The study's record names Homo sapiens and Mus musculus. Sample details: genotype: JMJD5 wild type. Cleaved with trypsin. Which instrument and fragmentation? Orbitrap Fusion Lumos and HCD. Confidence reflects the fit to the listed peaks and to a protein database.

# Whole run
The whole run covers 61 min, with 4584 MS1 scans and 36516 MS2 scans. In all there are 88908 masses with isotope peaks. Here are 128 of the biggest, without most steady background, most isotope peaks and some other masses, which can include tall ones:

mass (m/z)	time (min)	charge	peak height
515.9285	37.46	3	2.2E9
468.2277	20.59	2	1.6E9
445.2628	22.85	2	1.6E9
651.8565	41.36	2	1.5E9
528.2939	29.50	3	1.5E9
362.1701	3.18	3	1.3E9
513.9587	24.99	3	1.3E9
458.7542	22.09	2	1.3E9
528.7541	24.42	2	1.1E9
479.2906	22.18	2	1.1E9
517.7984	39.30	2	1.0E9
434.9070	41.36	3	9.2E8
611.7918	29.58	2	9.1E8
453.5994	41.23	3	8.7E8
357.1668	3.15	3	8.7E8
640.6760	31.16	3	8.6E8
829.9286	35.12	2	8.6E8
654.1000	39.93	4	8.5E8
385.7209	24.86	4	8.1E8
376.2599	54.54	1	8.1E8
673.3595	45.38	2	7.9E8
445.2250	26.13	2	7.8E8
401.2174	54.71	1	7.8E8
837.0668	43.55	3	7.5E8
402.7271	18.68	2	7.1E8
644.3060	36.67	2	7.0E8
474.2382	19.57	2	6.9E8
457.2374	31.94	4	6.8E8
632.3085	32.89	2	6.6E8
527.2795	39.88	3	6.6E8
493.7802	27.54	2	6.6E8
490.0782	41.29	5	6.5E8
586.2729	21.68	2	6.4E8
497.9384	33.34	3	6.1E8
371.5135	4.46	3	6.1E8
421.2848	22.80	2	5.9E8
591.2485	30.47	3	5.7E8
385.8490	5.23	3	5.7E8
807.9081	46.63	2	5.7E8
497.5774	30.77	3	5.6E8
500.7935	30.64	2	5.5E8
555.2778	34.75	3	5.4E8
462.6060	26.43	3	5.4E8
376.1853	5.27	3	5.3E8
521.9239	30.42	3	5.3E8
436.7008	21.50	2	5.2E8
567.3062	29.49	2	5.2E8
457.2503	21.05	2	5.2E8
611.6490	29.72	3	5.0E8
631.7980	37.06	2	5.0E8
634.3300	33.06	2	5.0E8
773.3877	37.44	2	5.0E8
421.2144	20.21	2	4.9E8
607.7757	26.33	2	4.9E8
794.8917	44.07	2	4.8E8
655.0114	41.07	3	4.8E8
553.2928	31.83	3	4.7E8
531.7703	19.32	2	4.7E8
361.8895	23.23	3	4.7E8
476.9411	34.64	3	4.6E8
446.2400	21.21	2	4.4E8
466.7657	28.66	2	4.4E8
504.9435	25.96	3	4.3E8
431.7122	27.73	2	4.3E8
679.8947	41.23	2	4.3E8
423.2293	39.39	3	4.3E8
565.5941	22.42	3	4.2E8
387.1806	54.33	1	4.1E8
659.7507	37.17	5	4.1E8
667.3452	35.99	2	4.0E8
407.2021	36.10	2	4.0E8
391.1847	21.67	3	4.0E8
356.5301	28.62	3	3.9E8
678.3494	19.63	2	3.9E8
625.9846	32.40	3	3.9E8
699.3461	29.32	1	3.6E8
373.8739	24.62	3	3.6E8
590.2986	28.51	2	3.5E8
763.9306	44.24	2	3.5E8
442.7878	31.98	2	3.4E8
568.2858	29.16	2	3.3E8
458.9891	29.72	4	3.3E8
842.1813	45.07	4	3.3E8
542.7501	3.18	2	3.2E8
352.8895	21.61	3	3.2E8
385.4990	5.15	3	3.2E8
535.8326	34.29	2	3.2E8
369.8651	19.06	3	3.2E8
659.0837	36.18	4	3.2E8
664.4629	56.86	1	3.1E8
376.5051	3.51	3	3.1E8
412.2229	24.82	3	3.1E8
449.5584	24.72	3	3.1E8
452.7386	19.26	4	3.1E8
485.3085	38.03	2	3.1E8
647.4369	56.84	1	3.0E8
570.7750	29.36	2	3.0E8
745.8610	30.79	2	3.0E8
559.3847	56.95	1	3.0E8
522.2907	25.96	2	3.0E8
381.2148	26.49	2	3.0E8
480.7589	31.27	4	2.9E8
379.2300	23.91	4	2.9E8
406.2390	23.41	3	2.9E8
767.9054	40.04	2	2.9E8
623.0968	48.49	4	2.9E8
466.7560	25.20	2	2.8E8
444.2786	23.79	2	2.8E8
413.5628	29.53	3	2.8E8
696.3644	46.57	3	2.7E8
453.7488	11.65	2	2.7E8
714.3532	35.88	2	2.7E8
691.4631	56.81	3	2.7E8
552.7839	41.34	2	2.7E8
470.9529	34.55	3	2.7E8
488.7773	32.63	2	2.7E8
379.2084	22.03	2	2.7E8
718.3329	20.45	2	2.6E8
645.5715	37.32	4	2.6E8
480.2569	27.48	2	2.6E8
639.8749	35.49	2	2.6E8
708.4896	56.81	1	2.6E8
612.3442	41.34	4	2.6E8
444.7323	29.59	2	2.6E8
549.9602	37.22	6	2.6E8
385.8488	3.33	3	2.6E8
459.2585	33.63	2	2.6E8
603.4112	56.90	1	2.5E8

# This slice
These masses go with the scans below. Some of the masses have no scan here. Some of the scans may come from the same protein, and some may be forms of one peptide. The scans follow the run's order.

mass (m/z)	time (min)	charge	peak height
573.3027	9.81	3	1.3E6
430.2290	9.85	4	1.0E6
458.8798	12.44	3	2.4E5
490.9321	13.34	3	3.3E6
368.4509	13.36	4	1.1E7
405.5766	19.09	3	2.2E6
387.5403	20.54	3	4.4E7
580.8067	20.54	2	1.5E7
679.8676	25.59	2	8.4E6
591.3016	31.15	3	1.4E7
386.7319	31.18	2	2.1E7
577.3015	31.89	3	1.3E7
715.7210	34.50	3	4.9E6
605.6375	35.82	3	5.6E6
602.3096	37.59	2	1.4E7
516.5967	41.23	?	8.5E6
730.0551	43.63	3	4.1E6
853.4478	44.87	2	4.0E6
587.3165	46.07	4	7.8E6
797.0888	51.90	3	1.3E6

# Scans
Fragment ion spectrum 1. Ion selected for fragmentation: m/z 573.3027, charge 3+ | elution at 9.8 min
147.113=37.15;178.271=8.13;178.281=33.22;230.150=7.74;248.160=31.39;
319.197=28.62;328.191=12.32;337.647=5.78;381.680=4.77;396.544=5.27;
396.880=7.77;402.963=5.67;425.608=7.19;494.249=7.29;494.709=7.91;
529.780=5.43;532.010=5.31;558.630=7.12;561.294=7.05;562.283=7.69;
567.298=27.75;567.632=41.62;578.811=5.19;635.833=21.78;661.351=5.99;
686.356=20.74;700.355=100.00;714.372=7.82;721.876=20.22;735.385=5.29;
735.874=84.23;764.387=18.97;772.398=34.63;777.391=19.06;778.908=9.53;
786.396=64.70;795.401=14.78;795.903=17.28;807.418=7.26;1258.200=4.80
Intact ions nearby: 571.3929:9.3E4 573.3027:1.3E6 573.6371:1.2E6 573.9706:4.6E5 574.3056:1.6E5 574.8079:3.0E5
Leading candidate: SGSGRVRQTQVNEATK
How sure: highly likely
Other candidates: -
Identified fragments:
  700.355 b(13)++
  735.874 b(14)++
  786.396 b(15)++
  567.632 p-NH3+++
  147.113 y(1)
  248.160 y(2)
  319.197 y(3)
  567.298 p-H2O+++
  635.833 b(12)++
  777.391 b(15)-H2O++
  778.908 y(14)-NH3++
  230.150 y(2)-H2O
  562.283 y(5)
  807.418 y(15)-NH3++
  661.351 y(6)
  578.811 b(11)++

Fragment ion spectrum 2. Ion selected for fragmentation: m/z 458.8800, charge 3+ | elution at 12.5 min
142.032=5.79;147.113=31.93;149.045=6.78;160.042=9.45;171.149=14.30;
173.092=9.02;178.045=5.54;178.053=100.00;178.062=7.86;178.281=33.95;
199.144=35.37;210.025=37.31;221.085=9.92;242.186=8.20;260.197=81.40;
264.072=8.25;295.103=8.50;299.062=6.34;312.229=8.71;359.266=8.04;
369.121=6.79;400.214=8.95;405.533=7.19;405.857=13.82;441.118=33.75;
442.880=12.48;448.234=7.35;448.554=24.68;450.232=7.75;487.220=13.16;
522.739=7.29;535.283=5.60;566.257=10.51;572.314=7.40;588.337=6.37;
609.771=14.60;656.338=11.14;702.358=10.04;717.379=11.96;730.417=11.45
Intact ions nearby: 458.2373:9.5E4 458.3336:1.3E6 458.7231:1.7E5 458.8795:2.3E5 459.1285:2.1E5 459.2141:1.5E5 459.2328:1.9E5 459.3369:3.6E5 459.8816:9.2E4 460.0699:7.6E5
Leading candidate: no confident match

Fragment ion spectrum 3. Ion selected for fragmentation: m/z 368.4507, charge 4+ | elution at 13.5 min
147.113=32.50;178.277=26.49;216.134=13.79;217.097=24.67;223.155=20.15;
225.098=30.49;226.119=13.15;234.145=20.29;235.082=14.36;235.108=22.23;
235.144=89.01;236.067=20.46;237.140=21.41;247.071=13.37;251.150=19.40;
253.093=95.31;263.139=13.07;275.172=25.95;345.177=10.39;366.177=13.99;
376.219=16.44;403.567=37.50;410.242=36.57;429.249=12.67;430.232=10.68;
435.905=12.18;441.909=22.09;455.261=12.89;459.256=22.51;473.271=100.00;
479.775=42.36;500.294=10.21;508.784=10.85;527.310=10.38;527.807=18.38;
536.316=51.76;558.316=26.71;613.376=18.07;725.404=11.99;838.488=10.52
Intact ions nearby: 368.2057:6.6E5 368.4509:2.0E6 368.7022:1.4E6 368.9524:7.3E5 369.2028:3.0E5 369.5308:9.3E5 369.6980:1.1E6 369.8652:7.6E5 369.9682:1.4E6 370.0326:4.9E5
Leading candidate: FDHLTNRKPQSK
How sure: almost certain
Other candidates: -
Identified fragments:
  536.316 y(9)++
  479.775 y(8)++
  403.567 y(10)+++
  147.113 y(1)
  459.256 y(4)
  235.108 a(2)
  441.909 y(11)+++
  234.145 y(2)
  527.807 y(9)-NH3++
  366.177 int DHL
  216.134 y(2)-H2O
  429.249 y(7)++
  345.177 y(3)-NH3
  527.310 y(9)-H2O++
  500.294 int TNRK

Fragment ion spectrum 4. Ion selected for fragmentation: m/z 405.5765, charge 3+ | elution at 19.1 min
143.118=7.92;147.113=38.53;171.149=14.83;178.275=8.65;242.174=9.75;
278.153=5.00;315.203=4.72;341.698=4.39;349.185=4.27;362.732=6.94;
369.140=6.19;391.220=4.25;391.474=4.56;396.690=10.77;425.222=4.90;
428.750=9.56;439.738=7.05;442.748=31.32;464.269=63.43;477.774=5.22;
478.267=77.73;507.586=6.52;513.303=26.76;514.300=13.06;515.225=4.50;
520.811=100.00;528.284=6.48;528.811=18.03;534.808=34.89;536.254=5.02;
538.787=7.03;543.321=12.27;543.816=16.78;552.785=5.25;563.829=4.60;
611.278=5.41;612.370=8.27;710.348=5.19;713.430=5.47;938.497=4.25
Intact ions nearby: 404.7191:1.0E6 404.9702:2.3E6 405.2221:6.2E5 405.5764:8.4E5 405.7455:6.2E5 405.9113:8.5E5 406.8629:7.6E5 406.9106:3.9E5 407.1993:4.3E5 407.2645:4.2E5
Leading candidate: AVRAIGRC[Carbamidomethyl]AIK
How sure: highly likely
Other candidates: -
Identified fragments:
  478.267 b(9)++
  147.113 y(1)
  534.808 b(10)++
  442.748 b(8)++
  514.300 y(9)-NH3++
  143.118 a(2)
  362.732 b(7)++
  563.829 y(10)-NH3++
  938.497 b(9)-NH3

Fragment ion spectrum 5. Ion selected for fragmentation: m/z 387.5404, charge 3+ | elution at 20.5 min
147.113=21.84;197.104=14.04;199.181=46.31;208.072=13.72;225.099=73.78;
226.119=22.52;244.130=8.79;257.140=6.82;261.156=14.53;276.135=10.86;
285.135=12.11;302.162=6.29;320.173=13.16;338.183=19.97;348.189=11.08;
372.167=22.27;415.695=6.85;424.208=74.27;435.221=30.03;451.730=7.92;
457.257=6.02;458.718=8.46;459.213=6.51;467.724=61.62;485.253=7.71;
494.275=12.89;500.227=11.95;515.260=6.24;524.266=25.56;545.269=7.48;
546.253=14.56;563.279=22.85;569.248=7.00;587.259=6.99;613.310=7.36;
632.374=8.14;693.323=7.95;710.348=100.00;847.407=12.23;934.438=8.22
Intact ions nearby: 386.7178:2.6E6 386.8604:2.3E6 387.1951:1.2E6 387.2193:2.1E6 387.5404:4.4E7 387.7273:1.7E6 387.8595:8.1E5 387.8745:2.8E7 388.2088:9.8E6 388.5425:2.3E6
Leading candidate: LLSHFQSSNK
How sure: almost certain
Other candidates: -
Identified fragments:
  710.348 y(6)
  424.208 y(7)++
  225.099 int SH
  467.724 y(8)++
  199.181 a(2)
  435.221 y(4)
  524.266 y(9)++
  563.279 y(5)
  372.167 int SHF
  147.113 y(1)
  338.183 int LSH
  546.253 y(5)-NH3
  261.156 y(2)
  197.104 int SH-CO
  320.173 int LSH-H2O
  847.407 y(7)
  285.135 int HF
  500.227 int SHFQ
  348.189 y(3)
  276.135 int FQ
  244.130 y(2)-NH3
  458.718 y(8)-H2O++
  934.438 y(8)
  693.323 y(6)-NH3
  485.253 int LSHF
  545.269 y(5)-H2O
  415.695 y(7)-NH3++
  257.140 int HF-CO
  459.213 y(8)-NH3++
  515.260 y(9)-H2O++

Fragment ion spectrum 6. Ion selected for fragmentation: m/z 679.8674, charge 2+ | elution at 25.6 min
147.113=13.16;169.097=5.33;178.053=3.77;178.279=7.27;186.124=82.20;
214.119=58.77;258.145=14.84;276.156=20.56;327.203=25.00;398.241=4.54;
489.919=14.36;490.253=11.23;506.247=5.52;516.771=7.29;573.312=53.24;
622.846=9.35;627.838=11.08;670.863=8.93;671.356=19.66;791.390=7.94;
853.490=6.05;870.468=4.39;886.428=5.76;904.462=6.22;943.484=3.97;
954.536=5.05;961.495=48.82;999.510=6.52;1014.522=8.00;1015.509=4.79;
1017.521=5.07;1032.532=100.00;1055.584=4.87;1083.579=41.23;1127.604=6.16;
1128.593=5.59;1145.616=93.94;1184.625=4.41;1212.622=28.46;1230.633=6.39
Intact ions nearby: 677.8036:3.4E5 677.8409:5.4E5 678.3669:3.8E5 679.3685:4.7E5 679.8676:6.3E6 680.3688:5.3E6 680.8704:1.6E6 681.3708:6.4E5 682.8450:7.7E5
Leading candidate: NVIAGIRETEEK
How sure: almost certain
Other candidates: -
Identified fragments:
  1032.532 y(9)
  1145.616 y(10)
  186.124 a(2)
  214.119 b(2)
  573.312 y(10)++
  961.495 y(8)
  1083.579 b(10)
  1212.622 b(11)
  327.203 b(3)
  276.156 y(2)
  671.356 p-NH3++
  258.145 y(2)-H2O
  147.113 y(1)
  622.846 y(11)++
  670.863 p-H2O++
  1014.522 y(9)-H2O
  791.390 y(6)
  516.771 y(9)++
  1127.604 y(10)-H2O
  853.490 b(8)
  1128.593 y(10)-NH3
  506.247 y(4)
  954.536 b(9)
  1055.584 a(10)
  1015.509 y(9)-NH3
  398.241 b(4)
  1184.625 a(11)
  943.484 y(8)-H2O

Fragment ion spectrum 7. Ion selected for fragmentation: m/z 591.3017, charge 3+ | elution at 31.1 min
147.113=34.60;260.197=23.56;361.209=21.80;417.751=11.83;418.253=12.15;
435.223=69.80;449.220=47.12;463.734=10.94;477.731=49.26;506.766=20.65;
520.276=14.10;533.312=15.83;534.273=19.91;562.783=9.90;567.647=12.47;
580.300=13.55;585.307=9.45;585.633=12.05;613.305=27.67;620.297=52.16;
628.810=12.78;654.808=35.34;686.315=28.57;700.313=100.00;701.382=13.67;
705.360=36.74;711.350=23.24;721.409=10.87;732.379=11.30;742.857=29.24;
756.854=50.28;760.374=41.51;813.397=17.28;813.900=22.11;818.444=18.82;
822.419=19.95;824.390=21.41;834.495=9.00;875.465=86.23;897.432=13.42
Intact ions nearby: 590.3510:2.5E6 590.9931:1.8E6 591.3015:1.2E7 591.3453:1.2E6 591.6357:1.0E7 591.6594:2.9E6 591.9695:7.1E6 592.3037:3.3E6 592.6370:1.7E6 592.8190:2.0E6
Leading candidate: GAAQREFHGLGDC[Carbamidomethyl]IIK
How sure: almost certain
Other candidates: -
Identified fragments:
  700.313 b(13)++
  875.465 y(8)
  620.297 b(12)++
  756.854 b(14)++
  477.731 b(9)++
  449.220 b(8)++
  760.374 b(7)
  705.360 y(6)
  147.113 y(1)
  613.305 b(6)
  260.197 y(2)
  813.900 y(14)-NH3++
  506.766 y(9)++
  822.419 y(14)++
  534.273 b(10)++
  818.444 y(7)
  813.397 b(15)++
  533.312 y(4)
  580.300 y(10)++
  897.432 b(8)
  732.379 a(7)
  562.783 b(11)++
  585.307 a(6)

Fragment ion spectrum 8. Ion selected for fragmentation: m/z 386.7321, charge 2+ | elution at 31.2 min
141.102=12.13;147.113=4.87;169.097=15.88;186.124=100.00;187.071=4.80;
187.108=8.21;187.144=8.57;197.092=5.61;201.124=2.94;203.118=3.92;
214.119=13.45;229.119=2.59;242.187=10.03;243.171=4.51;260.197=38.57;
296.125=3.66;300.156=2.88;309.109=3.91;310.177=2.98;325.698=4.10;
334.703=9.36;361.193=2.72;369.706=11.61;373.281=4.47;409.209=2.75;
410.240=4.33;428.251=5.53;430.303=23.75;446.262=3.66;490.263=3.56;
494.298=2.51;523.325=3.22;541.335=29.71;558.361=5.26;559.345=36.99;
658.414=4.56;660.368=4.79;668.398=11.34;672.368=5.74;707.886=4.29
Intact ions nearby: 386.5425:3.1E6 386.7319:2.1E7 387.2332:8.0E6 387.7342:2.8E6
Leading candidate: NVEGLKL
How sure: highly likely
Other candidates: -
Identified fragments:
  186.124 a(2)
  260.197 y(2)
  559.345 y(5)
  541.335 y(5)-H2O
  430.303 y(4)
  214.119 b(2)
  242.187 y(2)-H2O
  197.092 b(2)-NH3
  428.251 int EGLK
  187.071 int EG
  658.414 y(6)
  243.171 y(2)-NH3
  373.281 y(3)
  201.124 int VE-CO
  300.156 int EGL
  229.119 int VE

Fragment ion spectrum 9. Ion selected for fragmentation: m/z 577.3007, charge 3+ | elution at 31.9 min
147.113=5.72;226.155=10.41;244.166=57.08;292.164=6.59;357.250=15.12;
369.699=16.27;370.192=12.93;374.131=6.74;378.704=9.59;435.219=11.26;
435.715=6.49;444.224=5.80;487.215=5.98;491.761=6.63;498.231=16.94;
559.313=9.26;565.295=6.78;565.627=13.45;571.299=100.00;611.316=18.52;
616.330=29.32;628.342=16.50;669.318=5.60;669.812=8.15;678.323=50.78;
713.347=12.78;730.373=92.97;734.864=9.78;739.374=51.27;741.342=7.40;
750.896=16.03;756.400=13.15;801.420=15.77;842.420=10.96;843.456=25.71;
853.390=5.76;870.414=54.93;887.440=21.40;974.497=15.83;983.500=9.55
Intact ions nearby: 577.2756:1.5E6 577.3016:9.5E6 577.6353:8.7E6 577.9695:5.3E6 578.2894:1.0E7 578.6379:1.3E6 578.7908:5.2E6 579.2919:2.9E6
Leading candidate: QTERIQMINGSDLPK
How sure: almost certain
Other candidates: -
Identified fragments:
  571.299 p-H2O+++
  730.373 y(7)
  244.166 y(2)
  870.414 b(7)-NH3
  739.374 b(6)-NH3
  678.323 b(12)-H2O++
  616.330 y(6)
  843.456 y(8)
  887.440 b(7)
  611.316 b(5)-NH3
  498.231 b(4)-NH3
  628.342 b(5)
  369.699 b(6)-H2O++
  750.896 y(13)++
  974.497 y(9)
  801.420 y(14)++
  357.250 y(3)
  756.400 b(6)
  370.192 b(6)-NH3++
  713.347 y(7)-NH3
  435.219 b(7)-H2O++
  226.155 y(2)-H2O
  734.864 b(13)-H2O++
  378.704 b(6)++
  983.500 b(8)-NH3
  559.313 y(5)
  374.131 int NGSD
  491.761 b(8)-H2O++
  435.715 b(7)-NH3++
  444.224 b(7)++
  147.113 y(1)

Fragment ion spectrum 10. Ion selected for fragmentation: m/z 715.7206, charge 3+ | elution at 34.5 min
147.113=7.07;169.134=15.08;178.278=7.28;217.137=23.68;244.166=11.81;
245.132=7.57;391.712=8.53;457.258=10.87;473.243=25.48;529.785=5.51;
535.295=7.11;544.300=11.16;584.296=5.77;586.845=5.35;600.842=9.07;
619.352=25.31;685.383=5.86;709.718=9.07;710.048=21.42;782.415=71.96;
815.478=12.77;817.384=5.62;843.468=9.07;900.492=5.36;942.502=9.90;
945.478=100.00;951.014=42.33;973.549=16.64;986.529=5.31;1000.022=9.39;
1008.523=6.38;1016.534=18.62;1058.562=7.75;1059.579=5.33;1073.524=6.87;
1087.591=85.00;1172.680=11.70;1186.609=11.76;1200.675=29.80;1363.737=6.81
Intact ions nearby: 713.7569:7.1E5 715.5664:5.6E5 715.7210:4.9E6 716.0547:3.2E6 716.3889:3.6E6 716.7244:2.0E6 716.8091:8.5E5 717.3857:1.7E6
Leading candidate: LMTVRTITGNIYYARSGTK
How sure: almost certain
Other candidates: -
Identified fragments:
  945.478 y(8)
  1087.591 b(10)
  782.415 y(7)
  951.014 y(17)++
  1200.675 b(11)
  473.243 y(8)++
  619.352 y(6)
  217.137 a(2)
  710.048 p-NH3+++
  1016.534 y(18)++
  973.549 b(9)
  815.478 b(7)
  1172.680 a(11)
  544.300 b(10)++
  942.502 y(17)-NH3++
  1000.022 b(18)++
  600.842 b(11)++
  709.718 p-H2O+++
  391.712 y(7)++
  1058.562 y(9)
  245.132 b(2)
  535.295 b(10)-H2O++
  147.113 y(1)
  1363.737 b(12)
  529.785 y(9)++
  900.492 y(16)++

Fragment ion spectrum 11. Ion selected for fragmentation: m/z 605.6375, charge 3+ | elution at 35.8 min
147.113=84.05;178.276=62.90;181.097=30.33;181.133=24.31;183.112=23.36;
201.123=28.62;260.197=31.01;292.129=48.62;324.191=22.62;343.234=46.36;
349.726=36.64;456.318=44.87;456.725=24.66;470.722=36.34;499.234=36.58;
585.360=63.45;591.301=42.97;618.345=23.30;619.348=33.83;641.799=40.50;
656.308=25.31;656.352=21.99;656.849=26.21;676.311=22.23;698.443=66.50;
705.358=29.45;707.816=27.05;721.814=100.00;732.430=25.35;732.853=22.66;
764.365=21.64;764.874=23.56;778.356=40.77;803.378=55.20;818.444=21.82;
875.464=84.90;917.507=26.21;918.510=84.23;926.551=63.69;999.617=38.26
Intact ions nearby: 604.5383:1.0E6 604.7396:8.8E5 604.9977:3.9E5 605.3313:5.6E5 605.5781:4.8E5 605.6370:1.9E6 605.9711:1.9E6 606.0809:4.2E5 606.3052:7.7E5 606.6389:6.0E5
Relative to scan 7, the neutral mass is about 43.01 Da heavier. Recurring here: scan 7's y(1), y(2), y(6), y(7) and y(8). Shifted by that mass, divided by the ion's charge: scan 7's b(6) to 656.308, b(7) to 803.378, b(8)++ to 470.722, b(9)++ to 499.234, b(12)++ to 641.799.
Leading candidate: [Carbamyl]-GAAQREFHGLGDC[Carbamidomethyl]IIK
How sure: more likely than not
Other candidates: -
Identified fragments:
  721.814 b(13)++
  875.464 y(8)
  147.113 y(1)
  803.378 b(7)
  778.356 b(14)++
  641.799 b(12)++
  499.234 b(9)++
  470.722 b(8)++
  260.197 y(2)
  705.358 y(6)
  656.308 b(6)
  818.444 y(7)

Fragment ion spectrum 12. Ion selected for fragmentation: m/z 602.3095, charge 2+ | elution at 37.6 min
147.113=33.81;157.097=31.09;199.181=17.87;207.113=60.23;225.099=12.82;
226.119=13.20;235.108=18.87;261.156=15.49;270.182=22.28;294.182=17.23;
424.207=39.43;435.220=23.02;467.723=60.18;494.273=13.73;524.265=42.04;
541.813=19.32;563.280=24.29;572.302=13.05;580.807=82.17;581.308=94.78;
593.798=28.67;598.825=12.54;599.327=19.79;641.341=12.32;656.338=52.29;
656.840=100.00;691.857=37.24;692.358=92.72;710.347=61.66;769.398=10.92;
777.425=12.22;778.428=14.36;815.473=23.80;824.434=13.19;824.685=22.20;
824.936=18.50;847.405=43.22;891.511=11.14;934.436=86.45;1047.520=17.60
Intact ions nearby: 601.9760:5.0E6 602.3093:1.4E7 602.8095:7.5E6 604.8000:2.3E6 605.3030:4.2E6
Compared with scan 5, the neutral mass is about 43.01 Da heavier. Shared peaks include scan 5's y(4), y(5), y(6), y(7), y(7)++, y(8), y(8)++ and y(9)++.
Leading candidate: [Carbamyl]-LLSHFQSSNK
How sure: highly likely
Other candidates: -
Identified fragments:
  934.436 y(8)
  710.347 y(6)
  467.723 y(8)++
  847.405 y(7)
  524.265 y(9)++
  424.207 y(7)++
  147.113 y(1)
  157.097 b(1)
  593.798 p-NH3++
  563.280 y(5)
  435.220 y(4)
  270.182 b(2)
  1047.520 y(9)
  261.156 y(2)
  494.273 b(4)
  225.099 int SH
  641.341 b(5)
  769.398 b(6)

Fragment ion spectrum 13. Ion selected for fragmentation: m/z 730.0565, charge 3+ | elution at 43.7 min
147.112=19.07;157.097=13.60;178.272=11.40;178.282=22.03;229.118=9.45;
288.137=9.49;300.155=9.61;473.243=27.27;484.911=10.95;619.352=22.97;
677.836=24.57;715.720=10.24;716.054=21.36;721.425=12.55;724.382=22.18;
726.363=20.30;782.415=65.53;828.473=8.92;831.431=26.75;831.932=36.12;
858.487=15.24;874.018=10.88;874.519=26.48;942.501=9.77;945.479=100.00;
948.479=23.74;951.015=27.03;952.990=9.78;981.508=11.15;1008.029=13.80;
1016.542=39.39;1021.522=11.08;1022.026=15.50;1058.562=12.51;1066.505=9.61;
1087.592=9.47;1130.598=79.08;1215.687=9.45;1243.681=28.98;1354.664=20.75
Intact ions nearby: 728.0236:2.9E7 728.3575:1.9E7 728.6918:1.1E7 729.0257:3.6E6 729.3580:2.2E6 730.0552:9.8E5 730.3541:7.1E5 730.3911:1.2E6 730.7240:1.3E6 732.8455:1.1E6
Relative to scan 10, this peptide measures about 43.01 Da heavier. Shared peaks include that scan's y(1), y(6), y(7), y(8), y(8)++, y(9) and y(17)++. Shifted by that mass, divided by the ion's charge: that scan's b(2) to 288.137, b(7) to 858.487, b(10) to 1130.598, b(11) to 1243.681, b(18)++ to 1021.522.
Leading candidate: [Carbamyl]-LMTVRTITGNIYYARSGTK
How sure: highly likely
Other candidates: -
Identified fragments:
  945.479 y(8)
  1130.598 b(10)
  782.415 y(7)
  1243.681 b(11)
  473.243 y(8)++
  951.015 y(17)++
  619.352 y(6)
  724.382 p-NH3+++
  147.112 y(1)
  1022.026 b(18)++ isotope
  858.487 b(7)
  1008.029 y(18)-NH3++
  157.097 b(1)
  1058.562 y(9)
  1021.522 b(18)++
  942.501 b(16)++
  288.137 b(2)
  1215.687 a(11)

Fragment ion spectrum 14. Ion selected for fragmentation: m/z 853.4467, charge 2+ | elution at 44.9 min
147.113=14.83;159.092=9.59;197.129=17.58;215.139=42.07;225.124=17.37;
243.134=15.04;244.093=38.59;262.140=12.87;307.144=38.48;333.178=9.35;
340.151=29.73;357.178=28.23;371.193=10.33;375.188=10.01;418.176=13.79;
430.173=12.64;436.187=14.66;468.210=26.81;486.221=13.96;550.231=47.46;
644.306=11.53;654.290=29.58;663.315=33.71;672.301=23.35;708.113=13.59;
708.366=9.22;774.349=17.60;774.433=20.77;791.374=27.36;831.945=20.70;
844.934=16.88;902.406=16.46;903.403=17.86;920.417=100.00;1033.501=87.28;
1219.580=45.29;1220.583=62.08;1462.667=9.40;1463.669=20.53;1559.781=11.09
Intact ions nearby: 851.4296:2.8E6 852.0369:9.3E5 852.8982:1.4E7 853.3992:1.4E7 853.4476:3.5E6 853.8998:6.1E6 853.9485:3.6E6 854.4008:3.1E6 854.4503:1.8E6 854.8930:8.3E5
Leading candidate: [Carbamyl]-DIVNGLRSVQTFADK
How sure: less likely
Other candidates: -
Identified fragments:
  468.210 b(4)-NH3
  774.433 y(14)++
  844.934 p-NH3++
  147.113 y(1)
  262.140 y(2)
  1559.781 b(14)
  371.193 b(3)
  333.178 y(3)

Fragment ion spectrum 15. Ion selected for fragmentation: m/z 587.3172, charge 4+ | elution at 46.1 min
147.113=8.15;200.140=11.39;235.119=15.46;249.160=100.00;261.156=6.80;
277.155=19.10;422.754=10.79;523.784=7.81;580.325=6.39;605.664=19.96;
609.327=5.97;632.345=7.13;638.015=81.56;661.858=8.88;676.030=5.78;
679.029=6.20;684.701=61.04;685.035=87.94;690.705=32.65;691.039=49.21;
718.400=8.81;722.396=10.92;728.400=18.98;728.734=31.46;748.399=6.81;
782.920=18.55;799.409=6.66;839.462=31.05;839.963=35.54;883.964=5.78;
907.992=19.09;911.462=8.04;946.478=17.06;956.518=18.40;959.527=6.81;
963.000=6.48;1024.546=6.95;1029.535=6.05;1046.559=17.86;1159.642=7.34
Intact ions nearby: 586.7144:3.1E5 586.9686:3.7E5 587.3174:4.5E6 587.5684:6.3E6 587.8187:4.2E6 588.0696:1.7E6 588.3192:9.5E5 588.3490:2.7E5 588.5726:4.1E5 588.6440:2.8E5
Leading candidate: YLGTPHLELYLSDSLRNLNK
How sure: almost certain
Other candidates: -
Identified fragments:
  249.160 a(2)
  638.015 y(16)+++
  691.039 y(18)+++ isotope
  839.963 y(14)++ isotope
  690.705 y(18)+++
  728.734 y(19)+++ isotope
  839.462 y(14)++
  605.664 y(15)+++
  277.155 b(2)
  907.992 y(15)++
  728.400 y(19)+++
  782.920 y(13)++
  956.518 y(16)++
  1046.559 y(9)
  235.119 int PH
  422.754 y(7)++
  661.858 y(11)++
  718.400 y(12)++
  147.113 y(1)
  911.462 b(8)
  523.784 y(9)++
  1159.642 y(10)
  1024.546 b(9)
  959.527 y(8)
  261.156 y(2)
  580.325 y(10)++
  1029.535 y(9)-NH3

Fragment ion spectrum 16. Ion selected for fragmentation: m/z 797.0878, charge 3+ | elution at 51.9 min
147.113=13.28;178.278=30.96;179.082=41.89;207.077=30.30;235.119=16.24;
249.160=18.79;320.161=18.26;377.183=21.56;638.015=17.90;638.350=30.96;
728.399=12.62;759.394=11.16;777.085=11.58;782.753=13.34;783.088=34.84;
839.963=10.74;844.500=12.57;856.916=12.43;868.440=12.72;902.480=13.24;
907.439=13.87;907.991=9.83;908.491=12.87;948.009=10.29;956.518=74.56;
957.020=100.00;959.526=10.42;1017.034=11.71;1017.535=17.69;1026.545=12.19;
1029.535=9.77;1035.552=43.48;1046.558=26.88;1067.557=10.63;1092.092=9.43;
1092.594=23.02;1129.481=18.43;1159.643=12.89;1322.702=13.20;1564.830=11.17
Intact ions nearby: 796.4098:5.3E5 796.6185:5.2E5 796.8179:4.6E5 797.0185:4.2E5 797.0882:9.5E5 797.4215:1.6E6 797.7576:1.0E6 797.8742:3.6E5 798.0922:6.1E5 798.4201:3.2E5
Compared with scan 15, the neutral mass is about 43.00 Da heavier. Recurring here: that scan's y(1), y(8), y(9), y(10), y(15)++, y(16)++ and y(19)+++. Moved by the same mass: that scan's b(2) to 320.161, b(9) to 1067.557.
Leading candidate: [Carbamyl]-YLGTPHLELYLSDSLRNLNK
How sure: highly likely
Other candidates: -
Identified fragments:
  957.020 y(16)++ isotope
  956.518 y(16)++
  1035.552 y(18)++
  179.082 a(1)
  207.077 b(1)
  1046.558 y(9)
  1092.594 y(19)++ isotope
  377.183 b(3)
  320.161 b(2)
  235.119 int PH
  147.113 y(1)
  1322.702 y(11)
  1159.643 y(10)
  908.491 y(15)++ isotope
  728.399 y(19)+++
  844.500 y(7)
  1026.545 y(18)-H2O++
  1564.830 y(13)
  1067.557 b(9)
  959.526 y(8)
  948.009 y(16)-NH3++
  907.991 y(15)++
  1029.535 y(9)-NH3
  1092.092 y(19)++

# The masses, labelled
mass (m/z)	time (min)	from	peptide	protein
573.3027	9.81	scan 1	SGSGRVRQTQVNEATK	PRPF31
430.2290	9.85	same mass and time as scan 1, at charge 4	SGSGRVRQTQVNEATK	PRPF31
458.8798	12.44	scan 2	unknown	-
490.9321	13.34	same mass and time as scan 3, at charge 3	FDHLTNRKPQSK	FAM83D
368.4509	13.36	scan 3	FDHLTNRKPQSK	FAM83D
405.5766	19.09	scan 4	AVRAIGRC[Carbamidomethyl]AIK	AP2B1 (or a close relative)
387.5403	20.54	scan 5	LLSHFQSSNK	FAM83D
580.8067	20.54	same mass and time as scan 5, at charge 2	LLSHFQSSNK	FAM83D
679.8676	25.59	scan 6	NVIAGIRETEEK	COLEC10
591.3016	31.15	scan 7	GAAQREFHGLGDC[Carbamidomethyl]IIK	SLC25A4
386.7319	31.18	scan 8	NVEGLKL	LTV1
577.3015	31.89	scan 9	QTERIQMINGSDLPK	LTV1
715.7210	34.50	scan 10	LMTVRTITGNIYYARSGTK	FAM83D
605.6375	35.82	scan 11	[Carbamyl]-GAAQREFHGLGDC[Carbamidomethyl]IIK (uncertain)	SLC25A4, if the peptide is right
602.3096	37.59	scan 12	[Carbamyl]-LLSHFQSSNK	FAM83D
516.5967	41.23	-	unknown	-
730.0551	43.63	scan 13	[Carbamyl]-LMTVRTITGNIYYARSGTK	FAM83D
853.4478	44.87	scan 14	[Carbamyl]-DIVNGLRSVQTFADK (only a guess)	CAPZB, if the peptide is right
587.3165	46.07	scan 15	YLGTPHLELYLSDSLRNLNK	FAM83D
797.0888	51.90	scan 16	[Carbamyl]-YLGTPHLELYLSDSLRNLNK	FAM83D

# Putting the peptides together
- Scans 3, 5, 10, 12, 13, 15 and 16: 4 peptides of Protein FAM83D (FAM83D, Q9H4H8). These scans cover residues 218-236, 301-322 and 510-529 of its 585 residues.
- Scans 8 and 9: 2 peptides of Protein LTV1 homolog (LTV1, Q96GA3). These scans cover residues 398-412 and 469-475 of its 475 residues.